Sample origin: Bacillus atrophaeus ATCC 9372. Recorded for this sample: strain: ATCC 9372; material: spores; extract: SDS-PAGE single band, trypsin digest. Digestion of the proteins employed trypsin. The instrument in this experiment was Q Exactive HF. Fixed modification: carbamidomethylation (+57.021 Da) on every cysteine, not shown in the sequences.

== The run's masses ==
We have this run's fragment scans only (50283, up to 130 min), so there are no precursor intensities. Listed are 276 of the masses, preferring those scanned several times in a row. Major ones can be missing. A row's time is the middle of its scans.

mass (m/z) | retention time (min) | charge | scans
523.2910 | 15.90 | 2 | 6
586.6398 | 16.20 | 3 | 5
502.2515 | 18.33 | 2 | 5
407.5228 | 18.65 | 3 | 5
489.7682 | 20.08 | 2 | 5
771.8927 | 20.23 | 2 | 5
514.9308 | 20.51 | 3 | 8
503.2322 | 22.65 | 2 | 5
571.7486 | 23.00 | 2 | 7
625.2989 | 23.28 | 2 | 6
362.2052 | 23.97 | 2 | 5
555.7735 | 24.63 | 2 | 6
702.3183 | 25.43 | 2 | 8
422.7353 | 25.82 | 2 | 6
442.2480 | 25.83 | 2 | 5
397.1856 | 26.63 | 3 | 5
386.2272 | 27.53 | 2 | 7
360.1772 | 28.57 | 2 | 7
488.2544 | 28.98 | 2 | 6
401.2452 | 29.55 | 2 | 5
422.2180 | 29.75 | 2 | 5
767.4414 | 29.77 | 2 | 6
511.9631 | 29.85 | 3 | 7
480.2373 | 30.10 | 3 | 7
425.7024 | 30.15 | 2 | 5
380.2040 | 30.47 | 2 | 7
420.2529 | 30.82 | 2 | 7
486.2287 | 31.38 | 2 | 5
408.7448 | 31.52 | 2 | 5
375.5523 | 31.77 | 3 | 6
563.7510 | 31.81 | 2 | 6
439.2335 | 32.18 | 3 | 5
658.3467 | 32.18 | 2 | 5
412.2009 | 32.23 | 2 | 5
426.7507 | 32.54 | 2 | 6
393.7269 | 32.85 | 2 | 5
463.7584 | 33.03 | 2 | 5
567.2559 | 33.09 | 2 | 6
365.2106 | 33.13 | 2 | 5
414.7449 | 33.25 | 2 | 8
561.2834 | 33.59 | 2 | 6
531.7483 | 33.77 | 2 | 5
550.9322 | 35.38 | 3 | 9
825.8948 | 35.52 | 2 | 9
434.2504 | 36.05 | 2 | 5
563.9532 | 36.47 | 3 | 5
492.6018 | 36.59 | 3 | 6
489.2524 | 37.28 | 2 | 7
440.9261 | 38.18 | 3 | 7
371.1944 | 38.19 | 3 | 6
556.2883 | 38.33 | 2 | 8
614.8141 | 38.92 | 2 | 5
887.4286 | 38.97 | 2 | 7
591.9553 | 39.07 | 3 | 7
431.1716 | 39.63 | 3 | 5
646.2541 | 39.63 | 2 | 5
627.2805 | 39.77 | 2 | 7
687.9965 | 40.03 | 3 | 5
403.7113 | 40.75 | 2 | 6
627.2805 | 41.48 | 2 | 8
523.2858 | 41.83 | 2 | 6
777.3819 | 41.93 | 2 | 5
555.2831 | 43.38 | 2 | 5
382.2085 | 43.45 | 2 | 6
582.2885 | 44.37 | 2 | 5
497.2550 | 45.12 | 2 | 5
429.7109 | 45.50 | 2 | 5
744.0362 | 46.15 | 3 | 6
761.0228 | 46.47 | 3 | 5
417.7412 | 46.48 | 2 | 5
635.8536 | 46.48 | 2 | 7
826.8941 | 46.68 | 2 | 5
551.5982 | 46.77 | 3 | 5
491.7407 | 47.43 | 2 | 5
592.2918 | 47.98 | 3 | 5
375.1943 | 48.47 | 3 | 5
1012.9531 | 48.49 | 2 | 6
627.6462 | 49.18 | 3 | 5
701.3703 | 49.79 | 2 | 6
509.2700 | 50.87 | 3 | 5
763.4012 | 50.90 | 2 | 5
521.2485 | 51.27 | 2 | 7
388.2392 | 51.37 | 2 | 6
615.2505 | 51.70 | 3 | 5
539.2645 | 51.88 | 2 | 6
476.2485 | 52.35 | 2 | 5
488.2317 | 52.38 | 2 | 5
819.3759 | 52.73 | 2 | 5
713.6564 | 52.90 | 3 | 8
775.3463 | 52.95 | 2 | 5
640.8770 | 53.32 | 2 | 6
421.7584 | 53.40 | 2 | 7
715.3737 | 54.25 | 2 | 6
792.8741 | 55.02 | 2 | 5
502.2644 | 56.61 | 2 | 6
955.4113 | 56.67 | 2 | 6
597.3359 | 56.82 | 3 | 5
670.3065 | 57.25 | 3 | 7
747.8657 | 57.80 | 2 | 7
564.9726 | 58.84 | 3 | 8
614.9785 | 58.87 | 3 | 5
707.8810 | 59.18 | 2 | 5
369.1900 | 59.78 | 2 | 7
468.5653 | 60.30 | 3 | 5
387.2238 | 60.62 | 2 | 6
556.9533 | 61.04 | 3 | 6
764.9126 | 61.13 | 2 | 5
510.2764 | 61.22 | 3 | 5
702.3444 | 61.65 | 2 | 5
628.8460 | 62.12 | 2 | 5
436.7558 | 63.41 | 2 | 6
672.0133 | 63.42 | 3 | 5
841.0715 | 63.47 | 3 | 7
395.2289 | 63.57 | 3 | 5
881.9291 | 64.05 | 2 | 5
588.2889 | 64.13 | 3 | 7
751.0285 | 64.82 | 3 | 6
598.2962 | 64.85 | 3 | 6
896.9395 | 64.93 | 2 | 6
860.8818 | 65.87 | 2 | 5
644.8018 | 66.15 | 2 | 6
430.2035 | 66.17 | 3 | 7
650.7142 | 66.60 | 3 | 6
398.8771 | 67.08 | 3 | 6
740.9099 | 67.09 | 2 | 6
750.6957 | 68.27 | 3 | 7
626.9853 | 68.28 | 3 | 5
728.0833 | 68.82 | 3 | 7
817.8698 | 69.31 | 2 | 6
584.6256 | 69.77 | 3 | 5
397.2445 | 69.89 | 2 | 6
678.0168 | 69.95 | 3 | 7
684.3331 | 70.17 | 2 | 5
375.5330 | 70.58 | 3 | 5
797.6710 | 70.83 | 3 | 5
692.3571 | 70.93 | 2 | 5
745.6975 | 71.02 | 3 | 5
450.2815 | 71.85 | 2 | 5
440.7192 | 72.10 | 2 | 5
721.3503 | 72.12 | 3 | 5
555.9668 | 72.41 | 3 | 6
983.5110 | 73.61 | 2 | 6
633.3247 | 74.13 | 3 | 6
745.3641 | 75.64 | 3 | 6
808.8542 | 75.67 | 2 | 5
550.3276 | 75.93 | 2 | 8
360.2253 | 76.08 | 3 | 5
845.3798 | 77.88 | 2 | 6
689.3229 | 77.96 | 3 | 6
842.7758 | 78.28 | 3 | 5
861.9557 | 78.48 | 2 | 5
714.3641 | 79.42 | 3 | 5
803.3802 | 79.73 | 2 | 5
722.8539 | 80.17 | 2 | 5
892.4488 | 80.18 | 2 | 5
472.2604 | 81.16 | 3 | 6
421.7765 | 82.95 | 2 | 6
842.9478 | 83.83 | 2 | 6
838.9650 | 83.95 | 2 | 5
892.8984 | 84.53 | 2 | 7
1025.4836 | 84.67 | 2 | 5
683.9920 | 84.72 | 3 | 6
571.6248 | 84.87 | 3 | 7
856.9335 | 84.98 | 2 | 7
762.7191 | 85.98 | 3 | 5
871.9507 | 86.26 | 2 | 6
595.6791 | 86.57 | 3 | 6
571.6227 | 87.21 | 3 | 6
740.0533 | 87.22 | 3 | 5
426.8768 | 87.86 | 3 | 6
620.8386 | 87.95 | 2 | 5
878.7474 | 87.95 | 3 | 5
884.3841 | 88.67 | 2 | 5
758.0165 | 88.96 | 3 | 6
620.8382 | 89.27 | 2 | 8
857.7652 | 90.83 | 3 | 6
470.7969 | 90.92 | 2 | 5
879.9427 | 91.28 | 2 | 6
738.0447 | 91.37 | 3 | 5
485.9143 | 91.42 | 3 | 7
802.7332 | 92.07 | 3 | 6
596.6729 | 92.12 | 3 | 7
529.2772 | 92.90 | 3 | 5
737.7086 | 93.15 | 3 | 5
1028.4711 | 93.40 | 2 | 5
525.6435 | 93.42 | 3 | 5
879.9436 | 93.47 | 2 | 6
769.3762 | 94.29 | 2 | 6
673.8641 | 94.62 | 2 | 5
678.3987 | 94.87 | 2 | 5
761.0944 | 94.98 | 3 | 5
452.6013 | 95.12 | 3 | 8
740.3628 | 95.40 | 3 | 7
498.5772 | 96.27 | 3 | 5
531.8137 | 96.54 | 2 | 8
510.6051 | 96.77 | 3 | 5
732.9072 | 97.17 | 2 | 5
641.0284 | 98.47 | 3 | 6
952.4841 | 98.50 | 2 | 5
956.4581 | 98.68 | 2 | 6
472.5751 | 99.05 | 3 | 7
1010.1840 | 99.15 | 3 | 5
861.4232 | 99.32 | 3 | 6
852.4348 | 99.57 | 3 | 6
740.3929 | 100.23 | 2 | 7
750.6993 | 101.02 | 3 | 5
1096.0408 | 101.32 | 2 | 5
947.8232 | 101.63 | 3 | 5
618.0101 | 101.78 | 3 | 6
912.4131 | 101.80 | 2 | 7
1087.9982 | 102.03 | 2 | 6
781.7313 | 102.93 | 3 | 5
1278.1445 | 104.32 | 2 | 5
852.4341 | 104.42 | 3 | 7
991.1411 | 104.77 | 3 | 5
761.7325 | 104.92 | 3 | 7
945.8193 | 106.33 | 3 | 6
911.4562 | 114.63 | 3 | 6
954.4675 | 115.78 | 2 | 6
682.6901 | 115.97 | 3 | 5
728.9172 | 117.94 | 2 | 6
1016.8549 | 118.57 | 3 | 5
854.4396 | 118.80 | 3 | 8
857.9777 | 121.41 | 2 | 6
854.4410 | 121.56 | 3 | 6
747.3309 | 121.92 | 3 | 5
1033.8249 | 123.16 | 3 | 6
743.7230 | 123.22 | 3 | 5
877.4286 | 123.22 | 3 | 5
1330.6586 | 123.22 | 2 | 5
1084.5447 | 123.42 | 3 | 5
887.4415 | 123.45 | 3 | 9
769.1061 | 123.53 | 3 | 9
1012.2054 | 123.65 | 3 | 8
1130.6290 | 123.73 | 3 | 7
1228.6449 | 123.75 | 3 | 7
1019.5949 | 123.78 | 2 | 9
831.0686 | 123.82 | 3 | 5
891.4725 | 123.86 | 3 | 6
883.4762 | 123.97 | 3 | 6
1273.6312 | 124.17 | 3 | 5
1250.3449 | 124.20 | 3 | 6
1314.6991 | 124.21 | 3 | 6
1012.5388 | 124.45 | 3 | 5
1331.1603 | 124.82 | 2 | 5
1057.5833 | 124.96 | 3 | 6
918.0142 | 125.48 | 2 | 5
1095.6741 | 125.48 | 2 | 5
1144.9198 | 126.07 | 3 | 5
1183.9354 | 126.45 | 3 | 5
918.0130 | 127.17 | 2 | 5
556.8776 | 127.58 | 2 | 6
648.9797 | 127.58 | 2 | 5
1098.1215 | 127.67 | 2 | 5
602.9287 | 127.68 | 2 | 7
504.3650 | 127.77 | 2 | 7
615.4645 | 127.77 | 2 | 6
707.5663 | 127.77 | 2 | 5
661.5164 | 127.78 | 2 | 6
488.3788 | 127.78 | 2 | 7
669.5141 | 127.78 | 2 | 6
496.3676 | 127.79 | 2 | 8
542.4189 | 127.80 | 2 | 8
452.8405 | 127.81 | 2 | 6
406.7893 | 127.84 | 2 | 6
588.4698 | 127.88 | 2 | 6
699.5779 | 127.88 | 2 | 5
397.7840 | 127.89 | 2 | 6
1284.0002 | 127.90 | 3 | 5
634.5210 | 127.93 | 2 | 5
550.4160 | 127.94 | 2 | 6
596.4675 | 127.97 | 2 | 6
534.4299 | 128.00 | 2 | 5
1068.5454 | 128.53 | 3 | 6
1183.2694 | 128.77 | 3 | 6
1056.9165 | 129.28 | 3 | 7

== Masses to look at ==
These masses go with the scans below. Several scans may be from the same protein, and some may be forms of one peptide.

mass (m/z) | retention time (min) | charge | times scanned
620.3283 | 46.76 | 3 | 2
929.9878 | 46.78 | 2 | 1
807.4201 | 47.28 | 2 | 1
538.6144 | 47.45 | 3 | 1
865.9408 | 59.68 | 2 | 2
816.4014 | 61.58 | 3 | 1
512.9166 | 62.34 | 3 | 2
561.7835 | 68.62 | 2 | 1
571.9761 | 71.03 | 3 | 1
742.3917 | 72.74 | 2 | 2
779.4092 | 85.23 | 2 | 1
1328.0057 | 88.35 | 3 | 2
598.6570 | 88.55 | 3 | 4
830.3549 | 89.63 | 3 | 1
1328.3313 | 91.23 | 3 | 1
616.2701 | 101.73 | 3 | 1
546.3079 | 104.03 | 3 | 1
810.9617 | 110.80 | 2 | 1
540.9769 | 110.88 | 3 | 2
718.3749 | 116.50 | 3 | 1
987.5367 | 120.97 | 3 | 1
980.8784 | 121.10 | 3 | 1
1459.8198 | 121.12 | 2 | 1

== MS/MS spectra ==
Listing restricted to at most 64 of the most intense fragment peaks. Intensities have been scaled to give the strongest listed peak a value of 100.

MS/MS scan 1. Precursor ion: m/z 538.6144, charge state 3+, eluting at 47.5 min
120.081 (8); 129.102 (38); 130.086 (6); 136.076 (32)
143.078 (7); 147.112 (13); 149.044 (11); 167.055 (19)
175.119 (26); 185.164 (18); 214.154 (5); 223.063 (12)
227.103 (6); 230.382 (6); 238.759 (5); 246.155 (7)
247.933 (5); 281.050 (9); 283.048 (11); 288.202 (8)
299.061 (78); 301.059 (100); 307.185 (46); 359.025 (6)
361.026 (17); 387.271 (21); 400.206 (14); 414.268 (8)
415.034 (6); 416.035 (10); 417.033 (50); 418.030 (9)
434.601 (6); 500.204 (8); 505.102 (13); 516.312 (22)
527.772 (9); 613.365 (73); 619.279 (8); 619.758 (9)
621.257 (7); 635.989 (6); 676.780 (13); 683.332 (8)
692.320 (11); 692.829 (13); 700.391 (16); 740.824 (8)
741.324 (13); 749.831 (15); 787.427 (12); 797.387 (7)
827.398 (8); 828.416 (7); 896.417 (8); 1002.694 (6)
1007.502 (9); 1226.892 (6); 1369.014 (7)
Likeliest peptide: VIQHEGYSSPEVIR
Estimated confidence: 99%
Source protein: Alcohol dehydrogenase iron-type/glycerol dehydrogenase GldA domain-containing protein (BATR1942_19750, A0ABM5M439)
What each peak is: 613.365 y5 | 307.185 y5++ | 136.076 imm Y | 175.119 y1 | 516.312 y4 | 387.271 y3 | 185.164 a2 | 700.391 y6 | 692.829 y12-NH3++ | 787.427 y7 | 1007.502 y9 | 288.202 y2 | 896.417 b8-H2O | 827.398 b7

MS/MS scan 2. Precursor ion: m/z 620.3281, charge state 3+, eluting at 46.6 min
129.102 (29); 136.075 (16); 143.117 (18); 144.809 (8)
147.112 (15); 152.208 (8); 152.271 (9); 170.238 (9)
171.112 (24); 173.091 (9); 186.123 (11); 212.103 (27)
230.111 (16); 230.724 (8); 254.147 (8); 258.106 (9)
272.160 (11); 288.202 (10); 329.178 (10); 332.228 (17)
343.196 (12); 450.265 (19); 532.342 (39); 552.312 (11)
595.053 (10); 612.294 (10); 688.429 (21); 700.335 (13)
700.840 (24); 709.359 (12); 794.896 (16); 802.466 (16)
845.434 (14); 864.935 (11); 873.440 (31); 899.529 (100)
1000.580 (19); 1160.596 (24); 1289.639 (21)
Likeliest peptide: IGTAVQECTPNGVTVGKK
Estimated confidence: 99%
Source protein: NAD-disulfide oxidoreductase (BATR1942_13880, A0ABM5M0M1)
What each peak is: 899.529 y9 | 532.342 y5 | 873.440 y17++ | 129.102 y1-H2O | 212.103 internal-PN | 171.112 b2 | 1160.596 y11 | 700.840 y13-NH3++ | 1289.639 y12 | 688.429 y7 | 450.265 y9++ | 1000.580 y10 | 143.117 a2 | 332.228 y3 | 802.466 y8 | 230.111 internal-GTA | 147.112 y1 | 709.359 y13++ | 343.196 b4 | 272.160 b3 | 864.935 y17-NH3++ | 186.123 internal-GK | 552.312 b6-H2O | 329.178 internal-GTAV | 258.106 internal-QE | 173.091 internal-TA | 254.147 b3-H2O

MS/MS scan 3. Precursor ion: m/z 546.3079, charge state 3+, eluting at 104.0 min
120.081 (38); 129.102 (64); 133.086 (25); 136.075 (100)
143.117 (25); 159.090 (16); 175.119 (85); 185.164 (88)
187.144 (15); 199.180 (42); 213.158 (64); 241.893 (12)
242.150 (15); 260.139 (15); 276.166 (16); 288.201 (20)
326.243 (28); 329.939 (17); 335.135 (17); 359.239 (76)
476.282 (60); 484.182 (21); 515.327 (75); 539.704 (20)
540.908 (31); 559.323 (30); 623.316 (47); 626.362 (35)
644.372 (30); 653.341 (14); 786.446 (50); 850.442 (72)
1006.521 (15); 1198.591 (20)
Likeliest peptide: IVILGAGYGGLM(ox)TVTR
Estimated confidence: 99%
Source protein: NAD-disulfide oxidoreductase (BATR1942_13880, A0ABM5M0M1)
What each peak is: 136.075 imm Y | 185.164 a2 | 175.119 y1 | 850.442 y8 | 213.158 b2 | 476.282 y4 | 786.446 y8-CH4SO | 623.316 y5 | 326.243 b3 | 1198.591 y12 | 335.135 internal-GYGG | 276.166 y2 | 242.150 internal-LGA

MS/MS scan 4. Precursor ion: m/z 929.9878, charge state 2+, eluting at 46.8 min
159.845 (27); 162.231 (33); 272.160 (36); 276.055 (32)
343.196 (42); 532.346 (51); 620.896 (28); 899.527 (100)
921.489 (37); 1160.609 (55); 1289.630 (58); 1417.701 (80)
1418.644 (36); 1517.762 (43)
Same neutral mass as scan 2, in a different charge state and at about the same time. Shared peaks include scan 2's b3, b4, y5, y9, y11 and y12.
Likeliest peptide: IGTAVQECTPNGVTVGKK
Estimated confidence: 90%
Source protein: NAD-disulfide oxidoreductase (BATR1942_13880, A0ABM5M0M1)
What each peak is: 899.527 y9 | 1417.701 y13 | 1289.630 y12 | 1160.609 y11 | 532.346 y5 | 343.196 b4 | 272.160 b3

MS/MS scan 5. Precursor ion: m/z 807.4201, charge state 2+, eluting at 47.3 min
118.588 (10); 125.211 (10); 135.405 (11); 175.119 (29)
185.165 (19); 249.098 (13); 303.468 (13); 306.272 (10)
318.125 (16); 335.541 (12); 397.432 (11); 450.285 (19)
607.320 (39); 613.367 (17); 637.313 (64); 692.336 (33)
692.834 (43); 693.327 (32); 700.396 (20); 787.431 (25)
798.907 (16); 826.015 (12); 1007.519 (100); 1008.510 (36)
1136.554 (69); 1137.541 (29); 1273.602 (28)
Same neutral mass as scan 1, in a different charge state and at about the same time. Recurring here: that scan's y1, y5, y6, y7 and y9.
Likeliest peptide: VIQHEGYSSPEVIR
Estimated confidence: 99%
Source protein: Alcohol dehydrogenase iron-type/glycerol dehydrogenase GldA domain-containing protein (BATR1942_19750, A0ABM5M439)
What each peak is: 1007.519 y9 | 1136.554 y10 | 637.313 y11++ | 692.834 y12-NH3++ | 607.320 b5 | 692.336 y12-H2O++ | 175.119 y1 | 1273.602 y11 | 787.431 y7 | 700.396 y6 | 185.165 a2 | 613.367 y5 | 798.907 prec-NH3++

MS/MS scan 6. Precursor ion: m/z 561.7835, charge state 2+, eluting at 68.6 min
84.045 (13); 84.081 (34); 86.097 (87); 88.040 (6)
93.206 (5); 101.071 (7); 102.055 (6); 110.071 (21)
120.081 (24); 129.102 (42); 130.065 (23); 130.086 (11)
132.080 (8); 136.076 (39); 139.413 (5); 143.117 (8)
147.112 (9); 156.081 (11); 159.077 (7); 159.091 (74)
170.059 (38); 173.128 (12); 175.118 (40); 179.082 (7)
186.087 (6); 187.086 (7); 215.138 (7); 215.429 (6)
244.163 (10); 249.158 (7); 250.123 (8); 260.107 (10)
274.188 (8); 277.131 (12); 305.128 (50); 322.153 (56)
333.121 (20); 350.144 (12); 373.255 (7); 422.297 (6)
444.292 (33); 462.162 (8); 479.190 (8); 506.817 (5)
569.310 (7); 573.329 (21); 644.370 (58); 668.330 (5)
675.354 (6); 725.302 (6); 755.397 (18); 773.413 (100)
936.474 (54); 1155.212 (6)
Likeliest peptide: WYEAEAVVR
Estimated confidence: 99%
Source protein: Alcohol dehydrogenase iron-type/glycerol dehydrogenase GldA domain-containing protein (BATR1942_19750, A0ABM5M439)
What each peak is: 773.413 y7 | 159.091 imm W | 644.370 y6 | 322.153 a2 | 936.474 y8 | 175.118 y1 | 136.076 imm Y | 444.292 y4 | 573.329 y5 | 755.397 y7-H2O | 84.045 imm E-H2O | 350.144 b2 | 479.190 b3 | 274.188 y2 | 373.255 y3 | 102.055 imm E

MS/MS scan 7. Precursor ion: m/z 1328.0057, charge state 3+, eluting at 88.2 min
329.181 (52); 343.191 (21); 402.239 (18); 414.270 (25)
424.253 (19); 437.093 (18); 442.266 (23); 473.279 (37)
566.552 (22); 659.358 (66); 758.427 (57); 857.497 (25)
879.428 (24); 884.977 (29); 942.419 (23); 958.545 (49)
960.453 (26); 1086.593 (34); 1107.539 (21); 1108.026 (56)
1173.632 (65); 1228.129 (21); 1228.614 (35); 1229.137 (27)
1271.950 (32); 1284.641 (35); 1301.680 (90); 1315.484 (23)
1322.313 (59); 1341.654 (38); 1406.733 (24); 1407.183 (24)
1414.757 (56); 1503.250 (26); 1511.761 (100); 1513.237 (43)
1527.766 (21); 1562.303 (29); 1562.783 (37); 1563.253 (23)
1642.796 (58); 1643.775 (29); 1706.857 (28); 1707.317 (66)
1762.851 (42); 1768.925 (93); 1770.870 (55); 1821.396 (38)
Compared with scan 2, the neutral mass is about 2123.03 Da heavier. Recurring here: scan 2's b4. Moved by the same mass, divided by the ion's charge: that scan's y9++ to 1511.761 (y28++ here), y13++ to 1770.870 (y32++ here).
Likeliest peptide: IGTAVQECTPNGVTVGKKDEEPEQIQSQTVVWAAGVR
Estimated confidence: 90%
Source protein: NAD-disulfide oxidoreductase (BATR1942_13880, A0ABM5M0M1)
What each peak is: 1511.761 y28++ | 1768.925 y16 | 1301.680 y12 | 659.358 y6 | 1173.632 y11 | 1322.313 prec-NH3+++ | 758.427 y7 | 1414.757 y13 | 1770.870 y32++ | 329.181 internal-IQS | 958.545 y9 | 473.279 y5 | 1284.641 b24++ | 1086.593 y10 | 884.977 y16++ | 1562.303 y29++ | 1706.857 y31++ | 1503.250 y28-NH3++ | 960.453 b9 | 857.497 y8 | 414.270 a5 | 942.419 b9-H2O | 1563.253 b29++ | 442.266 b5 | 343.191 b4 | 1228.129 y22++ | 1107.539 b21++ | 1527.766 b15 | 424.253 b5-H2O | 402.239 y4

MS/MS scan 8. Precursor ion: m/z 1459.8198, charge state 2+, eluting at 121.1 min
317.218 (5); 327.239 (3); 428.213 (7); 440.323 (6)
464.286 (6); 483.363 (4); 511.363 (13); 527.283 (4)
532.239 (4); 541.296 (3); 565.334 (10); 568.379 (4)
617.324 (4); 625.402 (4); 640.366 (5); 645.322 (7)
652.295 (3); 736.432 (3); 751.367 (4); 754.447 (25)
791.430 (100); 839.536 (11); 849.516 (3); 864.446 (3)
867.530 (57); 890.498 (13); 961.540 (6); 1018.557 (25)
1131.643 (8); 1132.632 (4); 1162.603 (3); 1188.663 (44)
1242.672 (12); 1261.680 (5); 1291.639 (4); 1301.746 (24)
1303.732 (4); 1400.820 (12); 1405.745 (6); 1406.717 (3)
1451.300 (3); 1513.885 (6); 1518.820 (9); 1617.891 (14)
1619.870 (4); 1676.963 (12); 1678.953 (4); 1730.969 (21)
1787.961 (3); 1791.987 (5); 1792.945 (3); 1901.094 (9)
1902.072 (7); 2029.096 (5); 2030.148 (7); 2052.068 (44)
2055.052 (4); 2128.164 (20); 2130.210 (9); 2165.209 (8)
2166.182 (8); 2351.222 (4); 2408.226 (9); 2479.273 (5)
Likeliest peptide: KVVLAGGELPYDYLVIGLGAVPETFGIK
Estimated confidence: 99%
Source protein: NAD-disulfide oxidoreductase (BATR1942_13880, A0ABM5M0M1)
What each peak is: 791.430 y7 | 867.530 b9 | 1188.663 y12 | 1018.557 y10 | 754.447 b8 | 1301.746 y13 | 1730.969 b16 | 1617.891 b15 | 890.498 y8 | 511.363 b5 | 1242.672 b12 | 1676.963 y16 | 1400.820 y14 | 839.536 a9 | 565.334 y5 | 1901.094 b18 | 1518.820 b14 | 2165.209 y20 | 1131.643 y11 | 645.322 internal-PETFGI | 1513.885 y15 | 961.540 y9 | 1405.745 b13 | 464.286 y4 | 440.323 b4 | 1791.987 y17 | 317.218 y3 | 625.402 b7 | 751.367 internal-PYDYLV | 483.363 a5 | 568.379 b6 | 532.239 internal-PETFG | 736.432 b8-H2O | 327.239 b3 | 652.295 internal-PYDYL | 1451.300 prec-NH3++ | 849.516 b9-H2O

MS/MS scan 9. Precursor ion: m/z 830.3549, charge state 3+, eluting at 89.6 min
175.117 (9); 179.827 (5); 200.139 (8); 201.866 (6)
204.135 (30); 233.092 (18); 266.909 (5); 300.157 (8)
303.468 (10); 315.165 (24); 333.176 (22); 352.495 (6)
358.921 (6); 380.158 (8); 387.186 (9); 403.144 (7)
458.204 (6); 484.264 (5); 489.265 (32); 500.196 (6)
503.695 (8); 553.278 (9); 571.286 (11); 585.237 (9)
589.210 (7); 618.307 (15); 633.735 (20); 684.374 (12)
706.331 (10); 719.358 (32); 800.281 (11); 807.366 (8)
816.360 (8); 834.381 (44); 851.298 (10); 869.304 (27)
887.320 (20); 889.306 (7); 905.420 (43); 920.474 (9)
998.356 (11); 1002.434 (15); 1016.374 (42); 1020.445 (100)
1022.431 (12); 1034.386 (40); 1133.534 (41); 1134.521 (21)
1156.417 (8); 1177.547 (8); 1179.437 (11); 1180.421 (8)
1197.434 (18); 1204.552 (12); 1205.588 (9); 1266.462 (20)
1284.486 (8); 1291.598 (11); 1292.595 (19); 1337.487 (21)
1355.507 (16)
Likeliest peptide: unassigned
Part of the spectrum fits: EMTHEDGSFYSALDADTEGVEGK/3 at m/z 830.02, with 204.135 y2 | 333.176 y3 | 489.265 y5 | 618.307 y6 | 719.358 y7 | 834.381 y8 | 887.320 b8 | 905.420 y9 | 1020.445 y10 | 1034.386 b9 | 1133.534 y11 | 1284.486 b11 | 1291.598 y13

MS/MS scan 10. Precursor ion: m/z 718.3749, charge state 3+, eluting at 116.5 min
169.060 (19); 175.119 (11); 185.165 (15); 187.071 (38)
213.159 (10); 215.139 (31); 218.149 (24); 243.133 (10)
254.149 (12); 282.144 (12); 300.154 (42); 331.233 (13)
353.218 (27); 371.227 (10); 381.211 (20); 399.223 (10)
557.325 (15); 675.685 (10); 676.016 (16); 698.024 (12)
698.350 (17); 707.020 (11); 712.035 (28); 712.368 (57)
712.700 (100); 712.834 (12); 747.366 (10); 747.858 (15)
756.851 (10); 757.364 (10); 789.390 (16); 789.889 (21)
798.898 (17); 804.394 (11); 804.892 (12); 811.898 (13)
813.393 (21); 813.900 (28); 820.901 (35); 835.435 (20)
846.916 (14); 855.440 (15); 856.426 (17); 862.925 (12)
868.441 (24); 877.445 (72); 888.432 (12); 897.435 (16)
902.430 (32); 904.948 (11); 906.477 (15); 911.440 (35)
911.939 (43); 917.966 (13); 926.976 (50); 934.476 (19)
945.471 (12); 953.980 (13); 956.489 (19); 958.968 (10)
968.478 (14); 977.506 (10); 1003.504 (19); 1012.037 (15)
Likeliest peptide: no reliable match

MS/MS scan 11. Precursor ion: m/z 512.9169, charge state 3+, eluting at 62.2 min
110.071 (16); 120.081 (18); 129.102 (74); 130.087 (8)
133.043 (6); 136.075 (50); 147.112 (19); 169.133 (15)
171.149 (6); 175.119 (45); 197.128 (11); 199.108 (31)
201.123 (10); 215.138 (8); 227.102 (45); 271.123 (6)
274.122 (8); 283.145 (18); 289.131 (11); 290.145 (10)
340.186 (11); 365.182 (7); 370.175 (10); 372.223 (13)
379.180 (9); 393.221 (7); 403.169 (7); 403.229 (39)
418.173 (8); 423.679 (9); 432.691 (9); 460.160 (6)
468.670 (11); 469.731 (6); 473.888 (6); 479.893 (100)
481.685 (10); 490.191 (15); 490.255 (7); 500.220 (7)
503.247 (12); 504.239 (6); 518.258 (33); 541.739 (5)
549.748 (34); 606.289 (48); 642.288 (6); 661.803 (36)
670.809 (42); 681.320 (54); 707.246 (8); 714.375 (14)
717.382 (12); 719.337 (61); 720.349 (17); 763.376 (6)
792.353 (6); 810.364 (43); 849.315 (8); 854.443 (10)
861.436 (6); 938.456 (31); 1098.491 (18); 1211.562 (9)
Likeliest peptide: VPELCKEYDIDR
Estimated confidence: 99%
Source protein: NAD-disulfide oxidoreductase (BATR1942_13880, A0ABM5M0M1)
What each peak is: 479.893 y11+++ | 719.337 y11++ | 681.320 y5 | 136.075 imm Y | 606.289 y9++ | 227.102 internal-PE | 175.119 y1 | 810.364 y6 | 670.809 y10++ | 403.229 y3 | 661.803 y10-H2O++ | 549.748 y8++ | 518.258 y4 | 199.108 internal-PE-CO | 938.456 y7 | 1098.491 y8 | 169.133 a2 | 289.131 internal-CK | 340.186 internal-PEL | 197.128 b2 | 290.145 y2 | 1211.562 y9 | 418.173 internal-CKE | 274.122 internal-LC | 500.220 internal-PELC | 133.043 imm C(cam) | 469.731 y7++ | 792.353 y6-H2O

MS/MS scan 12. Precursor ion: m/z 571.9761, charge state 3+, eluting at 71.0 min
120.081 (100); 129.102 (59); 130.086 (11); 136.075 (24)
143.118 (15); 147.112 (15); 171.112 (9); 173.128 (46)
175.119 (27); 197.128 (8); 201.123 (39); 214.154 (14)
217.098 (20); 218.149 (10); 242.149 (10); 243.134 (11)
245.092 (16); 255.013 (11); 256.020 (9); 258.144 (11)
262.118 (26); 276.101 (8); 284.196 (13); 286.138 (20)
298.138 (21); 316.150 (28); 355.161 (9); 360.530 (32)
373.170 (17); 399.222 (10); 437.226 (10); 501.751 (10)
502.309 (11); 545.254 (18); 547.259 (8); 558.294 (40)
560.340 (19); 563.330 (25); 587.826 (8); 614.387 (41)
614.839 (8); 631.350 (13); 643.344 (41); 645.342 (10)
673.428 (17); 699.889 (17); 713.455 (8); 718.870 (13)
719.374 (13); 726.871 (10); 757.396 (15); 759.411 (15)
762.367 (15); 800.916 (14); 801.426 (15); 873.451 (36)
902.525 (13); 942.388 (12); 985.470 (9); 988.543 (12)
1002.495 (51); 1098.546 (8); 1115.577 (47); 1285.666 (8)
Likeliest peptide: LSDLGILENQEQAKR
Estimated confidence: 99%
Source protein: Alcohol dehydrogenase iron-type/glycerol dehydrogenase GldA domain-containing protein (BATR1942_19750, A0ABM5M439)
What each peak is: 1002.495 y8 | 1115.577 y9 | 173.128 a2 | 643.344 y11++ | 558.294 y9++ | 201.123 b2 | 873.451 y7 | 316.150 b3 | 175.119 y1 | 298.138 b3-H2O | 286.138 internal-DLG | 373.170 internal-SDLG | 699.889 y12++ | 143.118 internal-LG-CO | 759.411 y6 | 757.396 y13++ | 800.916 y14++ | 631.350 y5 | 284.196 internal-LGI | 243.134 internal-LE | 502.309 y4 | 501.751 y8++ | 399.222 internal-DLGI | 437.226 y7++ | 171.112 internal-LG | 985.470 y8-NH3 | 614.839 y10++ | 1098.546 y9-NH3

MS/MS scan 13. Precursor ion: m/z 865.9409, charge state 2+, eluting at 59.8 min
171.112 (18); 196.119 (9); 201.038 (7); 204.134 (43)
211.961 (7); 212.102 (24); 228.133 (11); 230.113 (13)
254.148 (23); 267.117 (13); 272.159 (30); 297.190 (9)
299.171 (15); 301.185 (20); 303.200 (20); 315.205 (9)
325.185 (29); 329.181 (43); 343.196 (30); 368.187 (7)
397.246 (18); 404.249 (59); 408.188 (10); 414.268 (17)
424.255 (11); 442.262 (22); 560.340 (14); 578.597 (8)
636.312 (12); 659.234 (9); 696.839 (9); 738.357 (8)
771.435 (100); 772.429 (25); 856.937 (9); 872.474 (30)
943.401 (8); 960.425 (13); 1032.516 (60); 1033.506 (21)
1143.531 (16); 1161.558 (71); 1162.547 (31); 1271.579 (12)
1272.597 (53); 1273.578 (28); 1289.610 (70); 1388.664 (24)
Compared with scan 4, the neutral mass is about 128.09 Da lighter. The peaks in common include scan 4's b3 and b4. Shifted by that mass: scan 4's y5 to 404.249 (y4 here), y9 to 771.435 (y8 here), y11 to 1032.516 (y10 here), y12 to 1161.558 (y11 here), y13 to 1289.610 (y12 here).
Likeliest peptide: IGTAVQECTPNGVTVGK
Estimated confidence: 99%
Source protein: NAD-disulfide oxidoreductase (BATR1942_13880, A0ABM5M0M1)
What each peak is: 771.435 y8 | 1161.558 y11 | 1289.610 y12 | 1032.516 y10 | 404.249 y4 | 1272.597 y12-NH3 | 329.181 internal-GTAV | 204.134 y2 | 872.474 y9 | 272.159 b3 | 343.196 b4 | 325.185 b4-H2O | 212.102 internal-PN | 1388.664 y13 | 254.148 b3-H2O | 442.262 b5 | 303.200 y3 | 171.112 b2 | 414.268 a5 | 1143.531 y11-H2O | 299.171 internal-AVQ | 560.340 y6 | 230.113 internal-GTA | 636.312 y12-H2O++ | 424.255 b5-H2O | 228.133 internal-VQ | 856.937 prec-H2O++ | 943.401 b9-NH3

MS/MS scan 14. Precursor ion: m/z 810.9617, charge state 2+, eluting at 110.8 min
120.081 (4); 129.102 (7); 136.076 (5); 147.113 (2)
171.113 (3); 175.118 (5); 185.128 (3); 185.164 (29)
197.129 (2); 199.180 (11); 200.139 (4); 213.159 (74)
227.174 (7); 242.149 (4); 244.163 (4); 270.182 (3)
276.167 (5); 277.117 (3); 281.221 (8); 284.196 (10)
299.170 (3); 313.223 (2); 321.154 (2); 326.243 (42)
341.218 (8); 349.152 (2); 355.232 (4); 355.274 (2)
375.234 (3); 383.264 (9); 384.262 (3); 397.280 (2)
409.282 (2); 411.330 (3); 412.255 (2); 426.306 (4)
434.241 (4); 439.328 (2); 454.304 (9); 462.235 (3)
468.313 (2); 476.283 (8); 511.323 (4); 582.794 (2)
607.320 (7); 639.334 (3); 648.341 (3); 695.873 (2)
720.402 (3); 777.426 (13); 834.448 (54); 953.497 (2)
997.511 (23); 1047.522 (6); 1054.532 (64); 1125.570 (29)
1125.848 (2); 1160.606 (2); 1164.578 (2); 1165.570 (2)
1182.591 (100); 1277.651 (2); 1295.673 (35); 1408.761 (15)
Relative to scan 3, the neutral mass is about 15.99 Da lighter. The peaks in common include scan 3's b2, b3, y1, y2 and y4. Moved by the same mass: scan 3's y5 to 607.320, y8 to 834.448, y12 to 1182.591.
Likeliest peptide: IVILGAGYGGLMTVTR
Estimated confidence: 99%
Source protein: NAD-disulfide oxidoreductase (BATR1942_13880, A0ABM5M0M1)
What each peak is: 1182.591 y12 | 213.159 b2 | 1054.532 y10 | 834.448 y8 | 326.243 b3 | 1295.673 y13 | 185.164 a2 | 1125.570 y11 | 997.511 y9 | 1408.761 y14 | 777.426 y7 | 199.180 internal-IL-CO | 284.196 internal-ILG | 383.264 internal-VILG | 476.283 y4 | 607.320 y5 | 227.174 internal-IL | 276.167 y2 | 175.118 y1 | 136.076 imm Y | 242.149 internal-LGA | 355.232 internal-ILGA | 720.402 y6 | 299.170 internal-LGAG | 648.341 y13++ | 171.113 internal-LG | 375.234 y3 | 639.334 y13-H2O++ | 411.330 a4 | 439.328 b4 | 1165.570 y12-NH3 | 582.794 y12-H2O++ | 349.152 internal-GAGY | 1164.578 y12-H2O | 695.873 y14-H2O++

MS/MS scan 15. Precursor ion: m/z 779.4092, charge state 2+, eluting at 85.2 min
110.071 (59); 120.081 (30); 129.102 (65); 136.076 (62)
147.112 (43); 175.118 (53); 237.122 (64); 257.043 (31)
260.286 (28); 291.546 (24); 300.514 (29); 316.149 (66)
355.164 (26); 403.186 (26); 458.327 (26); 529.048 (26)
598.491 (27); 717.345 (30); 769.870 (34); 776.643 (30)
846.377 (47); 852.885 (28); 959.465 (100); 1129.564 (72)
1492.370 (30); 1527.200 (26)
Relative to scan 12, this peptide measures about 156.10 Da lighter. Recurring here: that scan's b3. Shifted by that mass: scan 12's y7 to 717.345 (y6 here), y8 to 846.377 (y7 here), y9 to 959.465 (y8 here).
Likeliest peptide: LSDLGILENQEQAK
Estimated confidence: 90%
Source protein: Alcohol dehydrogenase iron-type/glycerol dehydrogenase GldA domain-containing protein (BATR1942_19750, A0ABM5M439)
What each peak is: 959.465 y8 | 1129.564 y10 | 316.149 b3 | 129.102 y1-H2O | 846.377 y7 | 147.112 y1 | 717.345 y6

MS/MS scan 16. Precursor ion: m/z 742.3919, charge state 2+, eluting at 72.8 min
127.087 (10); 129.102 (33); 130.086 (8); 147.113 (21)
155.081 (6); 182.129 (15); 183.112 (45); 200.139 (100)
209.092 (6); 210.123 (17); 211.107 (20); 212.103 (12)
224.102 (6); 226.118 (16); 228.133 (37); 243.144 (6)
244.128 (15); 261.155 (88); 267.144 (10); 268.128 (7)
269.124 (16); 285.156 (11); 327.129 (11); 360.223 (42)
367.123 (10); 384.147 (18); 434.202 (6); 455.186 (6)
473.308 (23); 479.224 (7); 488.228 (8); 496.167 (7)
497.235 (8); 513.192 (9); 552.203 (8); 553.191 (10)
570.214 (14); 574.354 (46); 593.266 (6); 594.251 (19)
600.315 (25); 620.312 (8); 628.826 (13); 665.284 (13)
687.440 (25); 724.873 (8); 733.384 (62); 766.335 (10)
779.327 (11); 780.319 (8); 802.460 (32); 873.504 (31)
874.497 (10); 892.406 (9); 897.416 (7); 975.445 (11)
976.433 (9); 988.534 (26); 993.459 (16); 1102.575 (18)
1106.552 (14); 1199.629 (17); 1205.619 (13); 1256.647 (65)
Likeliest peptide: QVGPNDADITLVNK
Estimated confidence: 99%
Source protein: NAD-disulfide oxidoreductase (BATR1942_13880, A0ABM5M0M1)
What each peak is: 200.139 a2 | 261.155 y2 | 1256.647 y12 | 733.384 prec-H2O++ | 574.354 y5 | 360.223 y3 | 228.133 b2 | 129.102 y1-H2O | 802.460 y7 | 873.504 y8 | 988.534 y9 | 600.315 y11++ | 687.440 y6 | 473.308 y4 | 147.113 y1 | 211.107 b2-NH3 | 594.251 b6-NH3 | 1102.575 y10 | 210.123 b2-H2O | 1199.629 y11 | 269.124 internal-GPN | 993.459 b10-H2O | 244.128 y2-NH3 | 1106.552 b11-H2O | 628.826 y12++ | 1205.619 b12-H2O | 665.284 b7-NH3 | 212.103 internal-PN | 779.327 b8-H2O | 327.129 internal-PND | 285.156 b3 | 127.087 internal-GP-CO | 267.144 b3-H2O | 513.192 internal-PNDAD | 892.406 b9-H2O | 620.312 y12-NH3++ | 780.319 b8-NH3 | 130.086 y1-NH3 | 479.224 b5-NH3 | 268.128 b3-NH3 | 155.081 internal-GP | 243.144 y2-H2O | 593.266 b6-H2O

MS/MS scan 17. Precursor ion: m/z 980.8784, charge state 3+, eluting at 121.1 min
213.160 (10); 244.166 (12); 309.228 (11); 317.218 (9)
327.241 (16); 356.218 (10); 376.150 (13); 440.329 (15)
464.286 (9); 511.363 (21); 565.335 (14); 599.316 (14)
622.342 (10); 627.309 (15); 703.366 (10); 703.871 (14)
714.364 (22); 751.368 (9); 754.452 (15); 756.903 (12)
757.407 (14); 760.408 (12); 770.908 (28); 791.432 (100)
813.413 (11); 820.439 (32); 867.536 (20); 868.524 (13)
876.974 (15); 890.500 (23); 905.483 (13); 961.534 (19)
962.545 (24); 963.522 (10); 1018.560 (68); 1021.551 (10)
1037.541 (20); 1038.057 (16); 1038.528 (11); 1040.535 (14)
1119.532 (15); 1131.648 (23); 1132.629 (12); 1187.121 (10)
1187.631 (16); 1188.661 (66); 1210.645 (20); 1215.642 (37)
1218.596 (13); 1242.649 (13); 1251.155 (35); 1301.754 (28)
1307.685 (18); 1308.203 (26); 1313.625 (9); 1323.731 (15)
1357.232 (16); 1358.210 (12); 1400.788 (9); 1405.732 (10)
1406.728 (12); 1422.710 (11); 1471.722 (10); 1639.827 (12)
Against scan 8, the neutral mass is about 21.99 Da heavier. Shared peaks include scan 8's y5, y7, y8, y9, y10, y11, y12 and y13.
Likeliest peptide: KVVLAGGELPYDYLVIGLGAVPETFGIK, carrying a sodium ion in place of a proton (+21.982 Da) at an undetermined site
Estimated confidence: 90%
Source protein: NAD-disulfide oxidoreductase (BATR1942_13880, A0ABM5M0M1)
What each peak is: 791.432 y7 | 1018.560 y10 | 1188.661 y12 | 1215.642 y23++ | 1251.155 y24++ | 820.439 b15++ | 770.908 b14++ | 1301.754 y13 | 890.500 y8 | 1131.648 y11 | 714.364 b13++ | 511.363 b5 | 867.536 b9 | 1037.541 y19++ | 961.534 y9 | 1307.685 y25++ | 327.241 b3 | 1357.232 y26++ | 1187.631 y22++ isotope | 440.329 b4 | 754.452 b8 | 876.974 b16++ | 565.335 y5 | 905.483 b17++ | 1242.649 y24-NH3++ | 309.228 b3-H2O | 213.160 internal-VL | 1187.121 y22++ | 464.286 y4 | 317.218 y3

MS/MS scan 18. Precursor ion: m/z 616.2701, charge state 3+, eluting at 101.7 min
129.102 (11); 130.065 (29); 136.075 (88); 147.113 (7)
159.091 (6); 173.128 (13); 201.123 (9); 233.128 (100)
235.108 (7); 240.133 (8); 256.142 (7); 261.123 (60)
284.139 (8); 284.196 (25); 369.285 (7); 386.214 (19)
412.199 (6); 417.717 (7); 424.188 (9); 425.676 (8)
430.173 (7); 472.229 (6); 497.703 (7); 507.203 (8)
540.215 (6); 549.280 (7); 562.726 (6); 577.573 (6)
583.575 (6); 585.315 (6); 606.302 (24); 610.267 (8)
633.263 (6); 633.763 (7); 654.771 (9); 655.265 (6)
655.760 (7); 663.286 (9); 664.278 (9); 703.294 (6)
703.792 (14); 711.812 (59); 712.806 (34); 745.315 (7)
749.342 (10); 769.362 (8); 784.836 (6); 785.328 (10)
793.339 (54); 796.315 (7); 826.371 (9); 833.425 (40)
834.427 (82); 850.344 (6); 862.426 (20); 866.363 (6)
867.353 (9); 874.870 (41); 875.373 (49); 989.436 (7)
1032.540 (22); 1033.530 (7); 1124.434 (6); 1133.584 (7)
Likeliest peptide: no confident match

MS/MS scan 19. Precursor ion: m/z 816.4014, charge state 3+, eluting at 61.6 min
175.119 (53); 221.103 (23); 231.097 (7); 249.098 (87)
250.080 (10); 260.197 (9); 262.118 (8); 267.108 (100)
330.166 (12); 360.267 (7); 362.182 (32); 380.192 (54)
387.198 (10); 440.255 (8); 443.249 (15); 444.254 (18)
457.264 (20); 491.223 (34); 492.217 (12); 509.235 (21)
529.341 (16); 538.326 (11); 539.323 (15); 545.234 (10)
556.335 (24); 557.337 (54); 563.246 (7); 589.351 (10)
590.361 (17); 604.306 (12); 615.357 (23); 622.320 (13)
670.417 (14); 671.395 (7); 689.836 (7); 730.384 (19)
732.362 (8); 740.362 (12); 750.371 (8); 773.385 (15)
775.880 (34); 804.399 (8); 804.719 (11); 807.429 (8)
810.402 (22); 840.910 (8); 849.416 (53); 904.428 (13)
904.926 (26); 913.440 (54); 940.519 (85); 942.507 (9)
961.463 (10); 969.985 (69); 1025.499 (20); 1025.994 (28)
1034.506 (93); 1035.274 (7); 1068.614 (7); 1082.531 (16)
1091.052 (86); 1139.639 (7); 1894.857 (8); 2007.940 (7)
Likeliest peptide: EHIELQFATYNTEAEKRPDR
Estimated confidence: 99%
Source protein: NAD-disulfide oxidoreductase (BATR1942_13880, A0ABM5M0M1)
What each peak is: 267.108 b2 | 1034.506 y17++ | 249.098 b2-H2O | 1091.052 y18++ | 969.985 y16++ | 380.192 b3 | 913.440 y15++ | 175.119 y1 | 849.416 y14++ | 775.880 y13++ | 491.223 b4-H2O | 362.182 b3-H2O | 1025.994 y17-NH3++ | 904.926 y15-NH3++ | 810.402 prec-H2O+++ | 509.235 b4 | 1025.499 y17-H2O++ | 1082.531 y18-NH3++ | 773.385 y19+++ | 622.320 b5 | 740.362 y12++ | 604.306 b5-H2O | 961.463 y16-NH3++ | 387.198 y3 | 732.362 b6-H2O | 750.371 b6 | 231.097 internal-TE | 671.395 y5 | 689.836 y11++

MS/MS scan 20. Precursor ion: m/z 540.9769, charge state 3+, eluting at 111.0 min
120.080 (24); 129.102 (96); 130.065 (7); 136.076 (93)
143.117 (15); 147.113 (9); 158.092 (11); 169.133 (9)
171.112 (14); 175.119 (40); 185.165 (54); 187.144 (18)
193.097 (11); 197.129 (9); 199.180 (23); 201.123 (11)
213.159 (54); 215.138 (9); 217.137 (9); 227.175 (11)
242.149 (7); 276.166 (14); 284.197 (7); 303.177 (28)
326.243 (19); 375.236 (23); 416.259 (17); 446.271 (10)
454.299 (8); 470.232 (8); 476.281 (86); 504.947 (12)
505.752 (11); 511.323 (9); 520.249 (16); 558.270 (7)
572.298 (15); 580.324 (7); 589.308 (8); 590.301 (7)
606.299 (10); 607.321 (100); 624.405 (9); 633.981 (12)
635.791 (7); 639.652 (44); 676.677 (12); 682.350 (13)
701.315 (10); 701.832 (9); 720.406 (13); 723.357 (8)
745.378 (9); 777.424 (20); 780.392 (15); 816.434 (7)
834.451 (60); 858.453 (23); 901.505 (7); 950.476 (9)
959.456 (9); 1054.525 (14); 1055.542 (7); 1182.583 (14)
The same neutral mass as scan 14, in a different charge state and at about the same time. Shared peaks include scan 14's y3, y4, y5, y6, y7, y8, y10 and y12.
Likeliest peptide: IVILGAGYGGLMTVTR
Estimated confidence: 99%
Source protein: NAD-disulfide oxidoreductase (BATR1942_13880, A0ABM5M0M1)
What each peak is: 607.321 y5 | 136.076 imm Y | 476.281 y4 | 834.451 y8 | 213.159 b2 | 185.165 a2 | 175.119 y1 | 199.180 internal-IL-CO | 375.236 y3 | 777.424 y7 | 326.243 b3 | 143.117 internal-LG-CO | 1054.525 y10 | 1182.583 y12 | 276.166 y2 | 171.112 internal-LG | 720.406 y6 | 158.092 y1-NH3 | 227.175 internal-IL | 201.123 internal-TV | 624.405 b7 | 589.308 y5-H2O | 284.197 internal-ILG | 816.434 y8-H2O | 901.505 b10 | 242.149 internal-LGA | 590.301 y5-NH3

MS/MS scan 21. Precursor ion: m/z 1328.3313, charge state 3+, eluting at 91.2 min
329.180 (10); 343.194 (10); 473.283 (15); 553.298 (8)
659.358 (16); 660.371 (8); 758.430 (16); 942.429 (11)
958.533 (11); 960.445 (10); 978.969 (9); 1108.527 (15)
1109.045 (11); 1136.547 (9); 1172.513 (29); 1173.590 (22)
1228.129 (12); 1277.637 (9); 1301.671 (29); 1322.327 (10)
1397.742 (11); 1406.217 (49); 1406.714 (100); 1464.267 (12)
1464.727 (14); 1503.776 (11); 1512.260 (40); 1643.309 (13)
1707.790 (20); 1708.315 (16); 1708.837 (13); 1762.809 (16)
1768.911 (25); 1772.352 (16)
Relative to scan 7, this peptide measures about 0.98 Da heavier. The peaks in common include that scan's b9, y5, y6, y7, y9, y12, y16 and y22++. Moved by the same mass, divided by the ion's charge: that scan's y28++ to 1512.260.
Likeliest peptide: IGTAVQECTPN(deam)GVTVGKKDEEPEQIQSQTVVWAAGVR
Estimated confidence: 90%
Source protein: NAD-disulfide oxidoreductase (BATR1942_13880, A0ABM5M0M1)
What each peak is: 1406.714 y26++ isotope | 1406.217 y26++ | 1512.260 y28++ | 1172.513 b11 | 1301.671 y12 | 1768.911 y16 | 758.430 y7 | 659.358 y6 | 1762.809 y32-NH3++ | 473.283 y5 | 1228.129 y22++ | 1503.776 y28-NH3++ | 1397.742 y13-NH3 | 958.533 y9 | 942.429 b9-H2O | 1322.327 prec-H2O+++ | 960.445 b9 | 343.194 b4 | 329.180 internal-IQS | 1277.637 y23++ | 978.969 b19++ | 553.298 b6-NH3

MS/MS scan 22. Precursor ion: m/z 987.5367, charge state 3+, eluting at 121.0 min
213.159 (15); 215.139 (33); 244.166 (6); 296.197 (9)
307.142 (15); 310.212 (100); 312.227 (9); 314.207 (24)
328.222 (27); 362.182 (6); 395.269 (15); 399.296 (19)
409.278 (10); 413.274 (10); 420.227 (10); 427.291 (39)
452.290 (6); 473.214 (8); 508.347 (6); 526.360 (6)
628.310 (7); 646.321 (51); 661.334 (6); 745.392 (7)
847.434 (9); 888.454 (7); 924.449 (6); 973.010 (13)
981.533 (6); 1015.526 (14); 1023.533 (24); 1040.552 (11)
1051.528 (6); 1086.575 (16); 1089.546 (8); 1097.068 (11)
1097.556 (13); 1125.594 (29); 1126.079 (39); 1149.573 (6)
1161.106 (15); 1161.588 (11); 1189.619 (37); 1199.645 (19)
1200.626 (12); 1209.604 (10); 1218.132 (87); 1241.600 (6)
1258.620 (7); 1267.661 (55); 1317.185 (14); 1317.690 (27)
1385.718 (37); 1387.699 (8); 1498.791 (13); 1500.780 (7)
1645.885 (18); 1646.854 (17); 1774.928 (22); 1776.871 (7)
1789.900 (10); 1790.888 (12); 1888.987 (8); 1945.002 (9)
Likeliest peptide: LTIVVGGAGFTGIEFLGELANRVPELCK
Estimated confidence: 99%
Source protein: NAD-disulfide oxidoreductase (BATR1942_13880, A0ABM5M0M1)
What each peak is: 310.212 b3-H2O | 1218.132 y23++ | 1267.661 y24++ | 646.321 y5 | 427.291 b4 | 1385.718 y12 | 1189.619 y22++ | 215.139 b2 | 1125.594 y20++ | 328.222 b3 | 1317.690 y25++ isotope | 314.207 internal-TIV | 1023.533 y18++ | 1774.928 y15 | 399.296 a4 | 1199.645 y10 | 1645.885 y14 | 1086.575 y9 | 1161.106 y21++ | 307.142 y2 | 213.159 internal-IV | 1317.185 y25++ | 1015.526 y8 | 1498.791 y13 | 973.010 y17++ | 1097.068 y19++ | 413.274 internal-TIVV | 1209.604 y23-NH3++ | 420.227 y3 | 409.278 b4-H2O | 296.197 internal-TIV-H2O | 1945.002 y17 | 312.227 internal-IVV | 745.392 y6 | 628.310 y5-H2O | 981.533 prec-H2O+++ | 526.360 b5 | 508.347 b5-H2O

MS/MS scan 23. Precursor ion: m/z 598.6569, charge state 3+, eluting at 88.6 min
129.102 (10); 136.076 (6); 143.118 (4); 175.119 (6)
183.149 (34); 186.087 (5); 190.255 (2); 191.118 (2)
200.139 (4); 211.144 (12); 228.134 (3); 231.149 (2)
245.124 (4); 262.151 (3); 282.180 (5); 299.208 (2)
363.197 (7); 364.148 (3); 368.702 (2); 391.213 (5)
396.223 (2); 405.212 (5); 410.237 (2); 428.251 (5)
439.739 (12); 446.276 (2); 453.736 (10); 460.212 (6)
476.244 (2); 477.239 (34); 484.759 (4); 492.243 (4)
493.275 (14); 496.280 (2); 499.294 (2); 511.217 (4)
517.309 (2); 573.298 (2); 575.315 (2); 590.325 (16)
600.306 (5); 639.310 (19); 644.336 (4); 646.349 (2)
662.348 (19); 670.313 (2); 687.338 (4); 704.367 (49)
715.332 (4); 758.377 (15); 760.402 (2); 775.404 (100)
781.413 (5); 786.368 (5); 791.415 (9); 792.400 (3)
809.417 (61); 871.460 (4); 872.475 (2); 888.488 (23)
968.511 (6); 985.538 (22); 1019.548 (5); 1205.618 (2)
Likeliest peptide: GLKEYAFPIANINTSR
Estimated confidence: 99%
Source protein: NAD-disulfide oxidoreductase (BATR1942_13880, A0ABM5M0M1)
What each peak is: 775.404 y7 | 809.417 b7 | 704.367 y6 | 477.239 y4 | 183.149 internal-PI-CO | 888.488 y8 | 985.538 y9 | 662.348 b6 | 590.325 y5 | 758.377 y7-NH3 | 493.275 y9++ | 211.144 internal-PI | 453.736 b8++ | 791.415 b7-H2O | 363.197 y3 | 460.212 y4-NH3 | 136.076 imm Y | 968.511 y9-NH3 | 175.119 y1 | 282.180 b3-NH3 | 186.087 internal-AN | 1019.548 b9 | 405.212 b7++ | 428.251 b4 | 492.243 internal-KEYA | 687.338 y6-NH3 | 484.759 y9-NH3++ | 143.118 a2 | 200.139 internal-NI-CO | 245.124 y2-NH3 | 871.460 y8-NH3 | 644.336 b6-H2O | 511.217 internal-EYAF | 792.400 b7-NH3 | 364.148 internal-EYA | 228.134 internal-NI | 262.151 y2 | 396.223 internal-PIAN | 299.208 b3 | 573.298 b5-H2O | 410.237 b4-H2O

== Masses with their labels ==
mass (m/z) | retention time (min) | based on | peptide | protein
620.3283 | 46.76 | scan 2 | IGTAVQECTPNGVTVGKK | NAD-disulfide oxidoreductase (A0ABM5M0M1)
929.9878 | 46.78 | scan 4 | IGTAVQECTPNGVTVGKK | NAD-disulfide oxidoreductase (A0ABM5M0M1)
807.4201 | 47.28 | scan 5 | VIQHEGYSSPEVIR | Alcohol dehydrogenase iron-type/glycerol dehydrogenase GldA domain-containing protein (A0ABM5M439)
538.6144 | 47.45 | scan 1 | VIQHEGYSSPEVIR | Alcohol dehydrogenase iron-type/glycerol dehydrogenase GldA domain-containing protein (A0ABM5M439)
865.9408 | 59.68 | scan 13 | IGTAVQECTPNGVTVGK | NAD-disulfide oxidoreductase (A0ABM5M0M1)
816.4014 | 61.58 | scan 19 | EHIELQFATYNTEAEKRPDR | NAD-disulfide oxidoreductase (A0ABM5M0M1)
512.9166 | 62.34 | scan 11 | VPELCKEYDIDR | NAD-disulfide oxidoreductase (A0ABM5M0M1)
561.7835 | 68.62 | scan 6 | WYEAEAVVR | Alcohol dehydrogenase iron-type/glycerol dehydrogenase GldA domain-containing protein (A0ABM5M439)
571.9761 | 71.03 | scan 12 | LSDLGILENQEQAKR | Alcohol dehydrogenase iron-type/glycerol dehydrogenase GldA domain-containing protein (A0ABM5M439)
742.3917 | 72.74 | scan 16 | QVGPNDADITLVNK | NAD-disulfide oxidoreductase (A0ABM5M0M1)
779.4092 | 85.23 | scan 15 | LSDLGILENQEQAK | Alcohol dehydrogenase iron-type/glycerol dehydrogenase GldA domain-containing protein (A0ABM5M439)
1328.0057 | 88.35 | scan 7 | IGTAVQECTPNGVTVGKKDEEPEQIQSQTVVWAAGVR | NAD-disulfide oxidoreductase (A0ABM5M0M1)
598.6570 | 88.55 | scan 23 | GLKEYAFPIANINTSR | NAD-disulfide oxidoreductase (A0ABM5M0M1)
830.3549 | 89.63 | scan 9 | unlabelled | -
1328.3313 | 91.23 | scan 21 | IGTAVQECTPN(deam)GVTVGKKDEEPEQIQSQTVVWAAGVR | NAD-disulfide oxidoreductase (A0ABM5M0M1)
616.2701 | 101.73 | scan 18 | unlabelled | -
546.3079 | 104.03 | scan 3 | IVILGAGYGGLM(ox)TVTR | NAD-disulfide oxidoreductase (A0ABM5M0M1)
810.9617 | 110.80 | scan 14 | IVILGAGYGGLMTVTR | NAD-disulfide oxidoreductase (A0ABM5M0M1)
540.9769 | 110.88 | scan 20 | IVILGAGYGGLMTVTR | NAD-disulfide oxidoreductase (A0ABM5M0M1)
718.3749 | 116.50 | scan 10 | unlabelled | -
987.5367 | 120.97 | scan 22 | LTIVVGGAGFTGIEFLGELANRVPELCK | NAD-disulfide oxidoreductase (A0ABM5M0M1)
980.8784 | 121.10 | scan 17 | KVVLAGGELPYDYLVIGLGAVPETFGIK plus a sodium ion in place of a proton (+21.982 Da), site not determined | NAD-disulfide oxidoreductase (A0ABM5M0M1)
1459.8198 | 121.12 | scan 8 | KVVLAGGELPYDYLVIGLGAVPETFGIK | NAD-disulfide oxidoreductase (A0ABM5M0M1)

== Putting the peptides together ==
- Scans 1, 5, 6, 12 and 15: 4 peptides of Alcohol dehydrogenase iron-type/glycerol dehydrogenase GldA domain-containing protein (BATR1942_19750, A0ABM5M439). These scans cover residues 58-71, 171-179 and 305-319 of its 351 residues.
- Scans 2, 3, 4, 7, 8, 11, 13, 14, 16, 17, 19, 20, 21, 22 and 23: 10 peptides of NAD-disulfide oxidoreductase (BATR1942_13880, A0ABM5M0M1). These scans cover residues 8-23, 27-40, 92-135, 139-192 and 231-267 of its 407 residues.